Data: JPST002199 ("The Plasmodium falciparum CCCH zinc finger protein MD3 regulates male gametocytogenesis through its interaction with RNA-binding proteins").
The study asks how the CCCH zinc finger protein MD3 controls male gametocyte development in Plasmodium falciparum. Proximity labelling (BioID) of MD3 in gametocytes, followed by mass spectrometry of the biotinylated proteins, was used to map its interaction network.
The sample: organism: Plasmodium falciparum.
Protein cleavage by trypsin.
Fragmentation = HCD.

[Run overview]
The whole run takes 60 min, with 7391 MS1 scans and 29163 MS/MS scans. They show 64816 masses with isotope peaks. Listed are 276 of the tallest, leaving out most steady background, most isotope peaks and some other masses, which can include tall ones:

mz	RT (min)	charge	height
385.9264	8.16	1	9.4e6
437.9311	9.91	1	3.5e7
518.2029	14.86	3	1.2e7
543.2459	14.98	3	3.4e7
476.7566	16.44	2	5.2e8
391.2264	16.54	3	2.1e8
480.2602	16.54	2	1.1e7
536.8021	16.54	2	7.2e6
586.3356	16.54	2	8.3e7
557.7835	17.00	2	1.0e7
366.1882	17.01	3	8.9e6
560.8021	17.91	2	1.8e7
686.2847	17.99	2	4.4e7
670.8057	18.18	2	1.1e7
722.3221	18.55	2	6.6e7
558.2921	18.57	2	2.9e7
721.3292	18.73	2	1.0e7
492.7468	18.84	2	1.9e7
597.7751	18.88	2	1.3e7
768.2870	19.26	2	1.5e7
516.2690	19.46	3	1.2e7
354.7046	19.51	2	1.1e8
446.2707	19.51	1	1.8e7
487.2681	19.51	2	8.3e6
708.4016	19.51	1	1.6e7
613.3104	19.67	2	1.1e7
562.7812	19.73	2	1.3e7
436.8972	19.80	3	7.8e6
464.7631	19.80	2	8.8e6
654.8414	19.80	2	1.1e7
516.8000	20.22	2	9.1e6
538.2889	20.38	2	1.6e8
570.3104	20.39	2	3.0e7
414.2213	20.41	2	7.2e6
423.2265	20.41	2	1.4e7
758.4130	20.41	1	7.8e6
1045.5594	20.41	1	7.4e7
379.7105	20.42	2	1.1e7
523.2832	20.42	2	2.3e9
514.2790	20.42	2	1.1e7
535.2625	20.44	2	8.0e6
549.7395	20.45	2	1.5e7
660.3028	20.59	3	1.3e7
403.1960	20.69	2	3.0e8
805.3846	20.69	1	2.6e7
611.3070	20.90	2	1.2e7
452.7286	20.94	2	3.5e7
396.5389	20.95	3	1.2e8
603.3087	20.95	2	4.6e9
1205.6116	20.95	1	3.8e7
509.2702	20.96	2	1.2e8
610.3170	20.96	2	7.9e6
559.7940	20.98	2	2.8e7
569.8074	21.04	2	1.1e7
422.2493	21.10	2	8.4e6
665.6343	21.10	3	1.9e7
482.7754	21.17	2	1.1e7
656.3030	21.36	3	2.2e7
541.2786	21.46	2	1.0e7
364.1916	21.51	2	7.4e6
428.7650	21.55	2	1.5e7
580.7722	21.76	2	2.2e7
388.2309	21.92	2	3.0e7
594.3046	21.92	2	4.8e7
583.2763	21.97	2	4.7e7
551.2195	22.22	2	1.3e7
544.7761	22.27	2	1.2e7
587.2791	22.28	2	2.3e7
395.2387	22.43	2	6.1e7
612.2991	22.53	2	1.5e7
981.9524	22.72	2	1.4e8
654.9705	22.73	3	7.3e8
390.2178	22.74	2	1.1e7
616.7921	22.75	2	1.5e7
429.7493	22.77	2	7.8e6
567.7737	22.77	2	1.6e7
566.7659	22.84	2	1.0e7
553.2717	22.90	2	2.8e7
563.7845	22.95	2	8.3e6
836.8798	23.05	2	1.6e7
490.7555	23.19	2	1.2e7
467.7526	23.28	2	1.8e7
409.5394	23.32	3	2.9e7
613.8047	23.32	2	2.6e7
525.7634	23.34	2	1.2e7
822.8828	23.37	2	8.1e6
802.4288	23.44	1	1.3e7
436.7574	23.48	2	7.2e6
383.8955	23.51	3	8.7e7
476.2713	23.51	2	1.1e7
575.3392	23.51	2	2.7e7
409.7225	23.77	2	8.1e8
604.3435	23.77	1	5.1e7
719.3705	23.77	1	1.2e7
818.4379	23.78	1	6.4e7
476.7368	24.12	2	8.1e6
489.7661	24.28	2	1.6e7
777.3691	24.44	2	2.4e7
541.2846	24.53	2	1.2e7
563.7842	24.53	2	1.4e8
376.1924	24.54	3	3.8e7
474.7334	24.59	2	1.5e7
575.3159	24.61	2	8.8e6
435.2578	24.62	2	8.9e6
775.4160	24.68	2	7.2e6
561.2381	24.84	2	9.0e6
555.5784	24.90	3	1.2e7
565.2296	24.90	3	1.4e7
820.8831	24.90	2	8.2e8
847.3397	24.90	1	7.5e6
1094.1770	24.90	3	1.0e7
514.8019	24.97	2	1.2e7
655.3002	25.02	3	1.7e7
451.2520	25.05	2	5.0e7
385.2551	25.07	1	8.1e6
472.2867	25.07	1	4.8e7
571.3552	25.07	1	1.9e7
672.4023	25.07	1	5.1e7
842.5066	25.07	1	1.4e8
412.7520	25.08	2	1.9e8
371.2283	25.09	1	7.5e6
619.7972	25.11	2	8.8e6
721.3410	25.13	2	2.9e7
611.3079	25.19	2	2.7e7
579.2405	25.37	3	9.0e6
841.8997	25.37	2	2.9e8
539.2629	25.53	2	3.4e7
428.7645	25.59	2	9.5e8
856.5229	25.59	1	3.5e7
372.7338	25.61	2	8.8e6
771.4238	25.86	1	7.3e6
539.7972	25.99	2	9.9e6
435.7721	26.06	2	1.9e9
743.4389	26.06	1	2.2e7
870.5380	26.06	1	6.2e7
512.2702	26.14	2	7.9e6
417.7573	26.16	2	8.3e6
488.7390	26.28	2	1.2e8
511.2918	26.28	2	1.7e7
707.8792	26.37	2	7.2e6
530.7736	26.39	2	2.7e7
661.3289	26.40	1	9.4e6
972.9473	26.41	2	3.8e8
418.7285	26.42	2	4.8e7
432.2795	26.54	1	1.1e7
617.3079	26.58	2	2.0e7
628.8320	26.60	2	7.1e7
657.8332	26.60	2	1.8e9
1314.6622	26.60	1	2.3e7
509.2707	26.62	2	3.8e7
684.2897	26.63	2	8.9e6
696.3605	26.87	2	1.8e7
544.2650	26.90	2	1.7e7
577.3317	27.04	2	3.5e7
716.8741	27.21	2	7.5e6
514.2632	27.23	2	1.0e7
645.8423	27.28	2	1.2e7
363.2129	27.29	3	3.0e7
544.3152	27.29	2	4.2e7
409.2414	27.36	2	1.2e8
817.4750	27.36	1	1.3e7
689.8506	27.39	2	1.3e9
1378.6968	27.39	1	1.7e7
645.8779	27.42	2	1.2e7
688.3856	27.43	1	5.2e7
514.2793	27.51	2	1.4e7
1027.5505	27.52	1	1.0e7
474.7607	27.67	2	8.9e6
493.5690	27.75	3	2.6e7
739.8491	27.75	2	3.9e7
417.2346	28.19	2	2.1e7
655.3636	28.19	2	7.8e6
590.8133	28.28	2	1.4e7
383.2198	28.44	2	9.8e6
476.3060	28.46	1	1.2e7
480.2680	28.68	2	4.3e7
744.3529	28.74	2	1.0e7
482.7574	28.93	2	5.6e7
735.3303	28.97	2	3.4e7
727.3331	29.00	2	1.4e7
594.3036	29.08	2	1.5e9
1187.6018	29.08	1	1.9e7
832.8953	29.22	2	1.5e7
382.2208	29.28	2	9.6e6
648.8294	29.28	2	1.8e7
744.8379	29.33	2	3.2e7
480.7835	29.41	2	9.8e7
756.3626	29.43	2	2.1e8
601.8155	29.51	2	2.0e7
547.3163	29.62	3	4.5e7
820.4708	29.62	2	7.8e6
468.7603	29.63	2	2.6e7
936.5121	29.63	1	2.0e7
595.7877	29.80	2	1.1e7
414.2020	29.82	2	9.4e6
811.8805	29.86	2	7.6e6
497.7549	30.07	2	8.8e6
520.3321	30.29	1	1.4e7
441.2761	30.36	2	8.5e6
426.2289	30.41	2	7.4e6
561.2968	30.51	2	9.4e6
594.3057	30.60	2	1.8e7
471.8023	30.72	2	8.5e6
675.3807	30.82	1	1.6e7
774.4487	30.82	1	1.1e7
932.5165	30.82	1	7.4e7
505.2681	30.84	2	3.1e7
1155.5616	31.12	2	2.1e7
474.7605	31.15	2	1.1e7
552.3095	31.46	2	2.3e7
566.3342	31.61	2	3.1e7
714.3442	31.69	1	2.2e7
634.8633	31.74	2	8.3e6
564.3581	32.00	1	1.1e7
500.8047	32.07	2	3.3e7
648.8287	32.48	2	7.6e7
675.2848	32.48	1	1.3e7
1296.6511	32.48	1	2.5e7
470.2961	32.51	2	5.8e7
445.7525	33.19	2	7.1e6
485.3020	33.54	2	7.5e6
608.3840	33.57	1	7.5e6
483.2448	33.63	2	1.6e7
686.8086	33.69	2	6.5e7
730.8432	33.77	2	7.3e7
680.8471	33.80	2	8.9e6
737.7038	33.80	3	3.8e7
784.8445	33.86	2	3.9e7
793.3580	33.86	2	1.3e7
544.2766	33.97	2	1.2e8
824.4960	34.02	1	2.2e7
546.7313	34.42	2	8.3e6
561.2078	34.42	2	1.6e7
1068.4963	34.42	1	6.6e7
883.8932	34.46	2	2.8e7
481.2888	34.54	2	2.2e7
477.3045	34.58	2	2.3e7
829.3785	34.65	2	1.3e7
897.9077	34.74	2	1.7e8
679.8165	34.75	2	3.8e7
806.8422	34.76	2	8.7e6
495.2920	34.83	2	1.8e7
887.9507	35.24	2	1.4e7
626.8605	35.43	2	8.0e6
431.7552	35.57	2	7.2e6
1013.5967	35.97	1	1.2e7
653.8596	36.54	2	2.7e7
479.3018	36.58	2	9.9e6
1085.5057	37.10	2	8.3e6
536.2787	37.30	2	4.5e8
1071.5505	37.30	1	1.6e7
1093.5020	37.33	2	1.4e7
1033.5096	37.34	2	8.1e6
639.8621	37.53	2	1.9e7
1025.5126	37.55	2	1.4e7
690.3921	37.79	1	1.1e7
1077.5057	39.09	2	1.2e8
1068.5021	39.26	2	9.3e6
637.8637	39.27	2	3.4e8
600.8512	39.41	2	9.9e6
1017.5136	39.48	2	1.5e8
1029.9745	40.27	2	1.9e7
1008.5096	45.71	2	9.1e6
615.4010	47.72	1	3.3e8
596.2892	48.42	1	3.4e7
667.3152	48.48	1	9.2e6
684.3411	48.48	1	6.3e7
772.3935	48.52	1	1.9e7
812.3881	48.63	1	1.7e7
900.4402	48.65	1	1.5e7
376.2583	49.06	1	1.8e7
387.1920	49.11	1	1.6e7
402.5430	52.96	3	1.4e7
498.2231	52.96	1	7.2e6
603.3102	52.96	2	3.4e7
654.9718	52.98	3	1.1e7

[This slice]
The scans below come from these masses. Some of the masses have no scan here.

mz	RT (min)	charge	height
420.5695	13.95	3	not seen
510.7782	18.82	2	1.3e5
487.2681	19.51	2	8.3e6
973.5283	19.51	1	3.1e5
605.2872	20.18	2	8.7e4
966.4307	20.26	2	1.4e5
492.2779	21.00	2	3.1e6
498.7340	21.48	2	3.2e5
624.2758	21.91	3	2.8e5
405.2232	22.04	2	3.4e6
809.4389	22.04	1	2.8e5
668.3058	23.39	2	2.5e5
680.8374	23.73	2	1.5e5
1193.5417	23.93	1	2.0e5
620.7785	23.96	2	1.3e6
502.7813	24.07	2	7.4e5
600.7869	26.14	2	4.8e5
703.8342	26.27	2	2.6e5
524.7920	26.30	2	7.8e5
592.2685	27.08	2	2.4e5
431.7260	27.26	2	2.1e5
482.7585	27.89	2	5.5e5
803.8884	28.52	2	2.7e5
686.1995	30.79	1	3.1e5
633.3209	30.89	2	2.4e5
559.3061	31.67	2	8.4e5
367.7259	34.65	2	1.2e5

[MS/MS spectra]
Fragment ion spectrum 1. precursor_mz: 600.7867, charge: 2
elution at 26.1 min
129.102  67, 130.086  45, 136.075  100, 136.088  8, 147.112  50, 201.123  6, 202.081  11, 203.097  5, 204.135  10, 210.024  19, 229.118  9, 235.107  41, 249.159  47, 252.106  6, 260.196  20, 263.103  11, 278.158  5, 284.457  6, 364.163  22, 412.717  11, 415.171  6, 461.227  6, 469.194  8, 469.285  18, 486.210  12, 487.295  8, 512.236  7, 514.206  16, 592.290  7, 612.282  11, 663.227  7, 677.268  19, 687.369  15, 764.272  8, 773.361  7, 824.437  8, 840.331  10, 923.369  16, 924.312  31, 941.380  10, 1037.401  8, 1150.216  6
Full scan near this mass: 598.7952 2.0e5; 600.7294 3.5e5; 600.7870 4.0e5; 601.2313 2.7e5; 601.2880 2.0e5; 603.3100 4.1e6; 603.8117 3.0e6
Interpretation: DFNHYYTLK (high)
Fragment ions: 147.112 = y1, 260.196 = y2, 687.369 = y5, 824.437 = y6, 412.717 = y6++, 263.103 = b2, 514.206 = b4, 677.268 = b5, 840.331 = b6, 941.380 = b7, 129.102 = y1-H2O, 130.086 = y1-NH3, 461.227 = y7-NH3++, 923.369 = b7-H2O, 235.107 = a2, 486.210 = a4, 415.171 = int NHY, 136.075 = imm. Y

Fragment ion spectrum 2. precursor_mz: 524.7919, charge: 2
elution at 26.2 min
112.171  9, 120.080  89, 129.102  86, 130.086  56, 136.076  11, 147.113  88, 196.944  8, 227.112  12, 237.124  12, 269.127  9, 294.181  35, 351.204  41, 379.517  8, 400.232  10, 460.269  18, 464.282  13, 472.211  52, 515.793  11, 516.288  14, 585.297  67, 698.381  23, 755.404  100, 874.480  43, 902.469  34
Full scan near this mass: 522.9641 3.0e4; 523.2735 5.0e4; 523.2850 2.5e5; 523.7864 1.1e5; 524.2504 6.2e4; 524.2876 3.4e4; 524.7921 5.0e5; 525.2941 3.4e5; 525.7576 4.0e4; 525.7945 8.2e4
Interpretation: ERADIIGFK (high)
Fragment ions: 147.113 = y1, 294.181 = y2, 351.204 = y3, 464.282 = y4, 460.269 = y8++, 472.211 = b4, 585.297 = b5, 698.381 = b6, 755.404 = b7, 902.469 = b8, 129.102 = y1-H2O, 130.086 = y1-NH3, 269.127 = b2-NH3, 874.480 = a8, 515.793 = precursor-H2O++, 120.080 = imm. F

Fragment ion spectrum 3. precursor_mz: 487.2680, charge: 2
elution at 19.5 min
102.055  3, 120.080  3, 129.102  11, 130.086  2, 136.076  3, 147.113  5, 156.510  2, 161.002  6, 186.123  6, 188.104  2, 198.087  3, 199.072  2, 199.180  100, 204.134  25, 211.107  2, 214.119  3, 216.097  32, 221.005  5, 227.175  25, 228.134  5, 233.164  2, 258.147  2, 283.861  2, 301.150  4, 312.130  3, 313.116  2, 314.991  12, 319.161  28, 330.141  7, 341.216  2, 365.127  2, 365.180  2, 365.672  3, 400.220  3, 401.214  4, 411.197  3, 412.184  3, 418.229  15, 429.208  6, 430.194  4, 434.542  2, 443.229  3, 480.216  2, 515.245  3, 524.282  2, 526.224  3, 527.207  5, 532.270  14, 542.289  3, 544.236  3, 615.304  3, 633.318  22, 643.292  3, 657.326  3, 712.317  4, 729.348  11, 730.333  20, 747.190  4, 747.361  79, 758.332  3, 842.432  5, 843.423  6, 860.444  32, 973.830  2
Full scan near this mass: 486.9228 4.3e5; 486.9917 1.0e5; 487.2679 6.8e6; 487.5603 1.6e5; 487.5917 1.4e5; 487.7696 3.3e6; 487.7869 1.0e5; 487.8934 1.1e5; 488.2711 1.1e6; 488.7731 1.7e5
Interpretation: ILNTNVDGK (high)
Fragment ions: 147.113 = y1, 204.134 = y2, 319.161 = y3, 418.229 = y4, 532.270 = y5, 633.318 = y6, 747.361 = y7, 860.444 = y8, 227.175 = b2, 341.216 = b3, 129.102 = y1-H2O, 130.086 = y1-NH3, 186.123 = y2-H2O, 301.150 = y3-H2O, 400.220 = y4-H2O, 515.245 = y5-NH3, 615.304 = y6-H2O, 729.348 = y7-H2O, 730.333 = y7-NH3, 365.180 = y7-H2O++, 365.672 = y7-NH3++, 842.432 = y8-H2O, 843.423 = y8-NH3, 199.180 = a2, 188.104 = int NT-CO, 198.087 = int NT-H2O, 214.119 = int NV, 216.097 = int NT, 228.134 = int LN, 312.130 = int NTN-H2O, 330.141 = int NTN, 429.208 = int NTNV, 430.194 = int TNVD

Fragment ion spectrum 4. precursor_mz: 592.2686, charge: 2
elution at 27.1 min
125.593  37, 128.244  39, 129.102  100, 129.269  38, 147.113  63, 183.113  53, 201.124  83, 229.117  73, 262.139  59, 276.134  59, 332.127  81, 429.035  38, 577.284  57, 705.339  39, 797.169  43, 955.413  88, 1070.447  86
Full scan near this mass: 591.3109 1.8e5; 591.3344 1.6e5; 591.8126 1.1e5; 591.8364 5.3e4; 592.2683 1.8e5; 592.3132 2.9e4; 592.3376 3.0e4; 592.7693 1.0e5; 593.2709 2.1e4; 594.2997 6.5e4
Interpretation: IDCFQSDIDK (high)
Fragment ions: 147.113 = y1, 262.139 = y2, 577.284 = y5, 705.339 = y6, 955.413 = y8, 1070.447 = y9, 229.117 = b2, 332.127 = b3, 129.102 = y1-H2O, 201.124 = a2, 276.134 = int FQ

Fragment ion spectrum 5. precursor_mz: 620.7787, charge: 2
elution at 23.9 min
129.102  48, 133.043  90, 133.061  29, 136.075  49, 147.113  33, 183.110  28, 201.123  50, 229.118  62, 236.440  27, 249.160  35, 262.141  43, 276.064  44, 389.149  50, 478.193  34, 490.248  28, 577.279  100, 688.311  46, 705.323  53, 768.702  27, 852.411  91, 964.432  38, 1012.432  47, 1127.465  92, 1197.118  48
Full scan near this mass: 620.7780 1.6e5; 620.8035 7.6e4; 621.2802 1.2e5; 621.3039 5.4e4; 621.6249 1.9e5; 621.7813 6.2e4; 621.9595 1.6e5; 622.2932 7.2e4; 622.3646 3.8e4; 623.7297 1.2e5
Against scan 4, the neutral mass is about 57.02 Da heavier. Recurring here: that scan's b2, y1, y2 and y5. Shifted by that mass: scan 4's b3 to 389.149, y8 to 1012.432, y9 to 1127.465.
Interpretation: IDC[Carbamidomethyl]FQSDIDK (high)
Fragment ions: 147.113 = y1, 262.141 = y2, 490.248 = y4, 577.279 = y5, 852.411 = y7, 1012.432 = y8, 1127.465 = y9, 229.118 = b2, 389.149 = b3, 129.102 = y1-H2O, 688.311 = y6-NH3, 201.123 = a2, 276.064 = int DC[Carbamidomethyl], 478.193 = int FQSD, 133.043 = imm. C(cam)

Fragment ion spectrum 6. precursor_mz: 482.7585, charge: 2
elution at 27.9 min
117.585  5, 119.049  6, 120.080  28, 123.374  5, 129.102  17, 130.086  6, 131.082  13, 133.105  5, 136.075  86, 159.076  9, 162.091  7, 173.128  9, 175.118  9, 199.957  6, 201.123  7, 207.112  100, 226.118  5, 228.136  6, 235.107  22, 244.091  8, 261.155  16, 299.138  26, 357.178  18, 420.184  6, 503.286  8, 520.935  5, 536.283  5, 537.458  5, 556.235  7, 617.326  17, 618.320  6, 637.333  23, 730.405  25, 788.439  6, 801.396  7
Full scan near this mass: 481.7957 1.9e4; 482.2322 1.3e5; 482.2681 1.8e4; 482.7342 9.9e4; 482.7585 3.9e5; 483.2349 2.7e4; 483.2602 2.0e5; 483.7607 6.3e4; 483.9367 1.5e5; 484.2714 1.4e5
Interpretation: SFINELNK (high)
Fragment ions: 261.155 = y2, 503.286 = y4, 617.326 = y5, 730.405 = y6, 235.107 = b2, 129.102 = y1-H2O, 130.086 = y1-NH3, 207.112 = a2, 228.136 = int IN, 244.091 = int NE, 357.178 = int INE, 120.080 = imm. F

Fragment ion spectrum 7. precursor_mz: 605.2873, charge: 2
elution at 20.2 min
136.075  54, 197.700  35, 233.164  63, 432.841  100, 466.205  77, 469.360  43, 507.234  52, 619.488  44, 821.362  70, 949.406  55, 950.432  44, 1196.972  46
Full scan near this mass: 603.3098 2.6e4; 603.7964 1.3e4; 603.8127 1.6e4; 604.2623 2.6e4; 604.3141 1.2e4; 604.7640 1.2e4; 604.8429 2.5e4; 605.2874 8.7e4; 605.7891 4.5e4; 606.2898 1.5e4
Interpretation: FIQNAESMNR (fairly high)
Fragment ions: 507.234 = y4, 821.362 = y7, 949.406 = y8, 466.205 = y8-H2O++, 233.164 = a2

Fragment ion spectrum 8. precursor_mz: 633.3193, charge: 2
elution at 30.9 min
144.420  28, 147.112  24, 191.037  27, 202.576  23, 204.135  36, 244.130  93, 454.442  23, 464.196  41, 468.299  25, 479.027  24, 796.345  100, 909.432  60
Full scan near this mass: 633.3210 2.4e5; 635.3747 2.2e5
Interpretation: SGVIIANFSDDK (fairly high)
Fragment ions: 147.112 = y1, 464.196 = y4, 796.345 = y7, 909.432 = y8, 244.130 = b3

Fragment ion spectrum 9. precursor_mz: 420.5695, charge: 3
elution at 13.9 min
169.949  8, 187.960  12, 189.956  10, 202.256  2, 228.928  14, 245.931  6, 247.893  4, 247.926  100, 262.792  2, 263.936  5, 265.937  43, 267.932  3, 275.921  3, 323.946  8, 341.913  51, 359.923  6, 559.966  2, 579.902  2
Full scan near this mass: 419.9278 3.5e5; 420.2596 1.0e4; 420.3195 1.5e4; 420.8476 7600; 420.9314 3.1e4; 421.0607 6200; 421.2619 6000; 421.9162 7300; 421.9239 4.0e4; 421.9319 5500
Interpretation: unknown

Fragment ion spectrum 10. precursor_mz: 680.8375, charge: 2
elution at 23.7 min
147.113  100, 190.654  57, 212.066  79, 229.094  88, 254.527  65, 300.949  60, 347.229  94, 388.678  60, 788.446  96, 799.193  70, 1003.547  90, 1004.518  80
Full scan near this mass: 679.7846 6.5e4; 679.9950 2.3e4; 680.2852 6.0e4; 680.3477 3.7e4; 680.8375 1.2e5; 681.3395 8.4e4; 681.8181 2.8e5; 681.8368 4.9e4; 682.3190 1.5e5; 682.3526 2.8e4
Interpretation: NNESQLDNVSIK (fairly high)
Fragment ions: 147.113 = y1, 347.229 = y3, 788.446 = y7, 1003.547 = y9, 229.094 = b2, 212.066 = b2-NH3

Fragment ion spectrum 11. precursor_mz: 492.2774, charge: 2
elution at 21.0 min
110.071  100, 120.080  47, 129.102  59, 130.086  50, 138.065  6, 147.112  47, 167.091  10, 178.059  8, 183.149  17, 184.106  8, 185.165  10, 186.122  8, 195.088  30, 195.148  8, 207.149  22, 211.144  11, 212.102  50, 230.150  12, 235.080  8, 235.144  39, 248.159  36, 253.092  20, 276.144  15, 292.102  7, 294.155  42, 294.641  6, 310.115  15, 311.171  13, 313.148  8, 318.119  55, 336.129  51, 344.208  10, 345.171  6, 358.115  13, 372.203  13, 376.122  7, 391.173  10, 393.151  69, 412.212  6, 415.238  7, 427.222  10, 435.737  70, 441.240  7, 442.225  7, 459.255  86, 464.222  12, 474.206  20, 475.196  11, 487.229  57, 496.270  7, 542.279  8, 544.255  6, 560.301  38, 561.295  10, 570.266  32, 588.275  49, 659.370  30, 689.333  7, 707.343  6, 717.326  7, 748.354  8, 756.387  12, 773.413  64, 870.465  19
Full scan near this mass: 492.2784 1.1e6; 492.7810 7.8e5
Interpretation: LPNVTPNTK (high)
Fragment ions: 147.112 = y1, 248.159 = y2, 459.255 = y4, 560.301 = y5, 659.370 = y6, 773.413 = y7, 870.465 = y8, 435.737 = y8++, 211.144 = b2, 129.102 = y1-H2O, 130.086 = y1-NH3, 230.150 = y2-H2O, 441.240 = y4-H2O, 442.225 = y4-NH3, 756.387 = y7-NH3, 427.222 = y8-NH3++, 183.149 = a2, 311.171 = int PNV, 313.148 = int TPN

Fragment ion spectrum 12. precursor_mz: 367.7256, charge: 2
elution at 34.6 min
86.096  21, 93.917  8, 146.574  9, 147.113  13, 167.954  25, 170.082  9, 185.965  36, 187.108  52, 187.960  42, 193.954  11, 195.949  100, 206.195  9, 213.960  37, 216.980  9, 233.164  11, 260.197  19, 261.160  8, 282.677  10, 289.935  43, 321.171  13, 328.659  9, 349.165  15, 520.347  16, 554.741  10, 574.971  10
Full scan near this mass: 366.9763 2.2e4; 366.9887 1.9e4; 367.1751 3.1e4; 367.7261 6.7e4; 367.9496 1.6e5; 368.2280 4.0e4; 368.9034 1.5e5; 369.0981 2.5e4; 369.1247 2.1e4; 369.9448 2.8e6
Interpretation: none found

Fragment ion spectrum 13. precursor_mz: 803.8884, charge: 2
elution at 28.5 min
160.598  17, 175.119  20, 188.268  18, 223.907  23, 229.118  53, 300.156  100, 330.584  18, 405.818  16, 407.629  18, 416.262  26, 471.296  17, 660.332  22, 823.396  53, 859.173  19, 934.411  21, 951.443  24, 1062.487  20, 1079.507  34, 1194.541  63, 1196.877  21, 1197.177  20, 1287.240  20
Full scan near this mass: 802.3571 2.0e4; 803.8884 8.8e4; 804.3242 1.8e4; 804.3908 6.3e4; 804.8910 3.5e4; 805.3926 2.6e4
Interpretation: IDALDQQYEDQLR (high)
Fragment ions: 175.119 = y1, 416.262 = y3, 660.332 = y5, 823.396 = y6, 1079.507 = y8, 1194.541 = y9, 229.118 = b2, 300.156 = b3, 1062.487 = y8-NH3

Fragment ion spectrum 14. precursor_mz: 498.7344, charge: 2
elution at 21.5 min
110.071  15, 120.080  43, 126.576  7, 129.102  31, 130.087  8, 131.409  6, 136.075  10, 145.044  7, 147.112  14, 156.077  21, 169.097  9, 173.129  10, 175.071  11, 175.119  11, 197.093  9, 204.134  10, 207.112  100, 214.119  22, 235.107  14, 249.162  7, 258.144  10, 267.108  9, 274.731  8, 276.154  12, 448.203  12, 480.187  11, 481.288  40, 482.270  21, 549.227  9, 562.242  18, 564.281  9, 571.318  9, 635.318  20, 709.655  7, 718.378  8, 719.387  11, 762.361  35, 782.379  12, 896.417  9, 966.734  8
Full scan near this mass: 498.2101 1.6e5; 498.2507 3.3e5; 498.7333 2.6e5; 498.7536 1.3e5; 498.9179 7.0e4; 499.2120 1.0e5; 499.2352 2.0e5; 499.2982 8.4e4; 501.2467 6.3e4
Interpretation: SFSINGDEK (high)
Fragment ions: 147.112 = y1, 276.154 = y2, 448.203 = y4, 562.242 = y5, 762.361 = y7, 235.107 = b2, 129.102 = y1-H2O, 130.087 = y1-NH3, 258.144 = y2-H2O, 207.112 = a2, 120.080 = imm. F

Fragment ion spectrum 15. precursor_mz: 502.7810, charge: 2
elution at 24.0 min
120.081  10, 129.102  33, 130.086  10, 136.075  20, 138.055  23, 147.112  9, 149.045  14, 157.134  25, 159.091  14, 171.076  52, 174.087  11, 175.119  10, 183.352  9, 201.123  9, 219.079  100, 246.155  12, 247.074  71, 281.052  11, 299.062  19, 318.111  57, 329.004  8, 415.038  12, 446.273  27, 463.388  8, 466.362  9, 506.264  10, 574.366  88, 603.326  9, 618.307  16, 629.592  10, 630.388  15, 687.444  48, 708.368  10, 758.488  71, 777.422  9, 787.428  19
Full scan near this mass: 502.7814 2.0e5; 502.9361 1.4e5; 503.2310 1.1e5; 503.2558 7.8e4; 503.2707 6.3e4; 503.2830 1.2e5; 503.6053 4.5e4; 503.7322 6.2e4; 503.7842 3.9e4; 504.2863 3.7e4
Interpretation: DMAISALRK (fairly high)
Fragment ions: 147.112 = y1, 574.366 = y5, 687.444 = y6, 758.488 = y7, 247.074 = b2, 318.111 = b3, 129.102 = y1-H2O, 130.086 = y1-NH3, 219.079 = a2, 201.123 = int IS

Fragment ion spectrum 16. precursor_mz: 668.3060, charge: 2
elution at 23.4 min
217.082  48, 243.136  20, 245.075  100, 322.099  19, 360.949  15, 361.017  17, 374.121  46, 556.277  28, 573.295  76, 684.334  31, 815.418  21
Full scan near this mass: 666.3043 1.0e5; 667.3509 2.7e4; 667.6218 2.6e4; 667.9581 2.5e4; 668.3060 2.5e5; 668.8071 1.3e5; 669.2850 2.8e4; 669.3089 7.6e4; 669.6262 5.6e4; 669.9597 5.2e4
Interpretation: DEEFIEPNNTK (fairly high)
Fragment ions: 573.295 = y5, 815.418 = y7, 245.075 = b2, 374.121 = b3, 556.277 = y5-NH3, 684.334 = y6-H2O, 217.082 = a2, 243.136 = int IE

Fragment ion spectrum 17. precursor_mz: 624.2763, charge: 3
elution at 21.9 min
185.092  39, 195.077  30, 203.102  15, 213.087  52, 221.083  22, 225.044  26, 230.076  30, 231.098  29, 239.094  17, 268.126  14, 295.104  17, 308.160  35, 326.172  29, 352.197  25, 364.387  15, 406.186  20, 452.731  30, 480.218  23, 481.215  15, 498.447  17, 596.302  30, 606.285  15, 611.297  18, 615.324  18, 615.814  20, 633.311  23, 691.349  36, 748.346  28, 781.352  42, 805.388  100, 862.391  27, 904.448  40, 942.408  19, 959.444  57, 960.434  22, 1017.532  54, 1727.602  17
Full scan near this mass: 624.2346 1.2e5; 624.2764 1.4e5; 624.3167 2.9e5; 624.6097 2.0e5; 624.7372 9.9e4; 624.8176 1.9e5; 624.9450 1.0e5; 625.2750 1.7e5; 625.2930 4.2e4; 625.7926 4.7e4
Interpretation: TLHADENMPNDNIC[Carbamidomethyl]AR (fairly high)
Fragment ions: 406.186 = y3, 633.311 = y5, 748.346 = y6, 862.391 = y7, 959.444 = y8, 480.218 = y8++, 352.197 = b3, 781.352 = b7, 942.408 = y8-NH3

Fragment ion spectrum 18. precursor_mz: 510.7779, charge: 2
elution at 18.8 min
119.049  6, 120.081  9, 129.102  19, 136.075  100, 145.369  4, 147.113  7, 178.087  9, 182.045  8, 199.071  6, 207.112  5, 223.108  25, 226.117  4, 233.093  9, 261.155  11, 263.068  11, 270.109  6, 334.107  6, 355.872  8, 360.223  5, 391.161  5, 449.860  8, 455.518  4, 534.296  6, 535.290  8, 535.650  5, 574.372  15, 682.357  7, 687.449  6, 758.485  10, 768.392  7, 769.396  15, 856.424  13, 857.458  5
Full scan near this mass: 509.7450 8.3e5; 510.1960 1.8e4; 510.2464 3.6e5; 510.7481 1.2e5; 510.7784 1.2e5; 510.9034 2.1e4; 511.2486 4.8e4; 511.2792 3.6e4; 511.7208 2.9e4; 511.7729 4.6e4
Against scan 15, the neutral mass is about 15.99 Da heavier. Shared peaks include that scan's y1, y5, y6 and y7. Moved by the same mass: that scan's b2 to 263.068, b3 to 334.107.
Interpretation: DM[Oxidation]AISALRK (high)
Fragment ions: 147.113 = y1, 574.372 = y5, 687.449 = y6, 758.485 = y7, 263.068 = b2, 334.107 = b3, 129.102 = y1-H2O, 199.071 = b2-CH4SO, 270.109 = b3-CH4SO, 856.424 = b8-H2O

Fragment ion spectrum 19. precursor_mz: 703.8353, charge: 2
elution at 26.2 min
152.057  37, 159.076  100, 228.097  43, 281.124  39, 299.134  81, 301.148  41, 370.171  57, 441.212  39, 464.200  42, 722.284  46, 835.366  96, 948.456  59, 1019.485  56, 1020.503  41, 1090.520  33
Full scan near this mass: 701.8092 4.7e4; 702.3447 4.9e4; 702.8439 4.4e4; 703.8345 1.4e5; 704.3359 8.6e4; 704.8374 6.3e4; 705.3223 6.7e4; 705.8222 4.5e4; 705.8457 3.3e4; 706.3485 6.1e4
Interpretation: SASAAAILEEDDSK (high)
Fragment ions: 464.200 = y4, 722.284 = y6, 835.366 = y7, 948.456 = y8, 1019.485 = y9, 1090.520 = y10, 159.076 = b2, 228.097 = b3-H2O, 299.134 = b4-H2O, 370.171 = b5-H2O, 441.212 = b6-H2O, 301.148 = int ASAA

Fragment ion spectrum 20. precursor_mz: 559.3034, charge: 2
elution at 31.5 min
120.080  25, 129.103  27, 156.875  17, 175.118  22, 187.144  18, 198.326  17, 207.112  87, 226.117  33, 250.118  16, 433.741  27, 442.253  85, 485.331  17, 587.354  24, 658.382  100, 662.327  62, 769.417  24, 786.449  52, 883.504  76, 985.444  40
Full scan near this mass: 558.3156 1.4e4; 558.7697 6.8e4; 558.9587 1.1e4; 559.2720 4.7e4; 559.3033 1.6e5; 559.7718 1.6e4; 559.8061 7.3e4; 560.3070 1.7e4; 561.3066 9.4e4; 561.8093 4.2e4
Interpretation: SFPQAGEILR (high)
Fragment ions: 175.118 = y1, 587.354 = y5, 658.382 = y6, 786.449 = y7, 883.504 = y8, 442.253 = y8++, 769.417 = y7-NH3, 433.741 = y8-NH3++, 207.112 = a2, 226.117 = int PQ, 120.080 = imm. F

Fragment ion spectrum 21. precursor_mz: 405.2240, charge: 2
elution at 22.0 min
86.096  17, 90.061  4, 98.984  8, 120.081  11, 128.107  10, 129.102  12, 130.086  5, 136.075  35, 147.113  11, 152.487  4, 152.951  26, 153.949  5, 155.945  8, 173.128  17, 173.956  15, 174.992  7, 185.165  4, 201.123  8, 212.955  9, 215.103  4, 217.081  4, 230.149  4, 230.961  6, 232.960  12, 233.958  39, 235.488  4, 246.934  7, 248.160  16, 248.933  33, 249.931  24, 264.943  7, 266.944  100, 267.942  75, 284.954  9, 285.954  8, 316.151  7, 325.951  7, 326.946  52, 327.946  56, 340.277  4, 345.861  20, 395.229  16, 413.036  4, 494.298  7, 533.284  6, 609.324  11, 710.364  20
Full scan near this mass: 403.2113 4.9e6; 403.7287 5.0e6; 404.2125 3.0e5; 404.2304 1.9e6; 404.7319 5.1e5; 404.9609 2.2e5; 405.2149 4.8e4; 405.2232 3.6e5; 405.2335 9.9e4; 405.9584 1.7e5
Interpretation: VTDVFTK (high)
Fragment ions: 147.113 = y1, 248.160 = y2, 395.229 = y3, 494.298 = y4, 609.324 = y5, 710.364 = y6, 201.123 = b2, 316.151 = b3, 129.102 = y1-H2O, 130.086 = y1-NH3, 230.149 = y2-H2O, 173.128 = a2, 120.081 = imm. F

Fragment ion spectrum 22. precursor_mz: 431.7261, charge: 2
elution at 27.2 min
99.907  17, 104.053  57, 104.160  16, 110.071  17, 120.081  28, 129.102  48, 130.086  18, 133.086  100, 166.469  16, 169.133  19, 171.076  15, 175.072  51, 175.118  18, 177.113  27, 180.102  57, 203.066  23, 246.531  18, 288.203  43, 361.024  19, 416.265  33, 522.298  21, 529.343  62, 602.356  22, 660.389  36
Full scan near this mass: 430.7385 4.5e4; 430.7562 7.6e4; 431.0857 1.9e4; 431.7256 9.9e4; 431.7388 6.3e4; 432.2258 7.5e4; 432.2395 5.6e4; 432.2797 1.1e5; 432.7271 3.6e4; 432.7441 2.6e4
Interpretation: DSMLQIR (high)
Fragment ions: 175.118 = y1, 288.203 = y2, 416.265 = y3, 529.343 = y4, 660.389 = y5, 203.066 = b2, 175.072 = a2, 104.053 = imm. M

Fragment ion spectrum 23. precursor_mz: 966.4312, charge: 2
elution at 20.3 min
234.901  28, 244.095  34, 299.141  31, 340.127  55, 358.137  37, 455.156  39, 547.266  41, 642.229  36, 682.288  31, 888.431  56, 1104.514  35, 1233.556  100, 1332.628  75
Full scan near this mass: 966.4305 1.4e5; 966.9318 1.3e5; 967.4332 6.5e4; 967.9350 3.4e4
Interpretation: ENNNQVETDNLNGDVEK (fairly high)
Fragment ions: 547.266 = y5, 888.431 = y8, 1104.514 = y10, 1233.556 = y11, 1332.628 = y12, 244.095 = b2, 358.137 = b3, 340.127 = b3-H2O, 455.156 = b4-NH3, 682.288 = b6-NH3

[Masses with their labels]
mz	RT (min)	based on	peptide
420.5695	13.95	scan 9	unlabelled
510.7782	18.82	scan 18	DM[Oxidation]AISALRK
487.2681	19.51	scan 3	ILNTNVDGK
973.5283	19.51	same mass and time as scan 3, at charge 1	ILNTNVDGK
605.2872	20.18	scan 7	FIQNAESMNR
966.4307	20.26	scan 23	ENNNQVETDNLNGDVEK
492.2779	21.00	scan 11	LPNVTPNTK
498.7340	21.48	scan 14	SFSINGDEK
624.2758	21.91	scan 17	TLHADENMPNDNIC[Carbamidomethyl]AR
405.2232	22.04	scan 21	VTDVFTK
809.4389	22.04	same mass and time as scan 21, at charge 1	VTDVFTK
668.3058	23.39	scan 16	DEEFIEPNNTK
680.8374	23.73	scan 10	NNESQLDNVSIK
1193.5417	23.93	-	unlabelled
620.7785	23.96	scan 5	IDC[Carbamidomethyl]FQSDIDK
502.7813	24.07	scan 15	DMAISALRK
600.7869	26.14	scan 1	DFNHYYTLK
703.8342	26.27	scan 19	SASAAAILEEDDSK
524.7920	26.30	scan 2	ERADIIGFK
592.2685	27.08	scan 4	IDCFQSDIDK
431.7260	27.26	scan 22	DSMLQIR
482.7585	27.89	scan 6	SFINELNK
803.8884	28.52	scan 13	IDALDQQYEDQLR
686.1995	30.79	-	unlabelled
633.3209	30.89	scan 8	SGVIIANFSDDK
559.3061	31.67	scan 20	SFPQAGEILR
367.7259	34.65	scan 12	unlabelled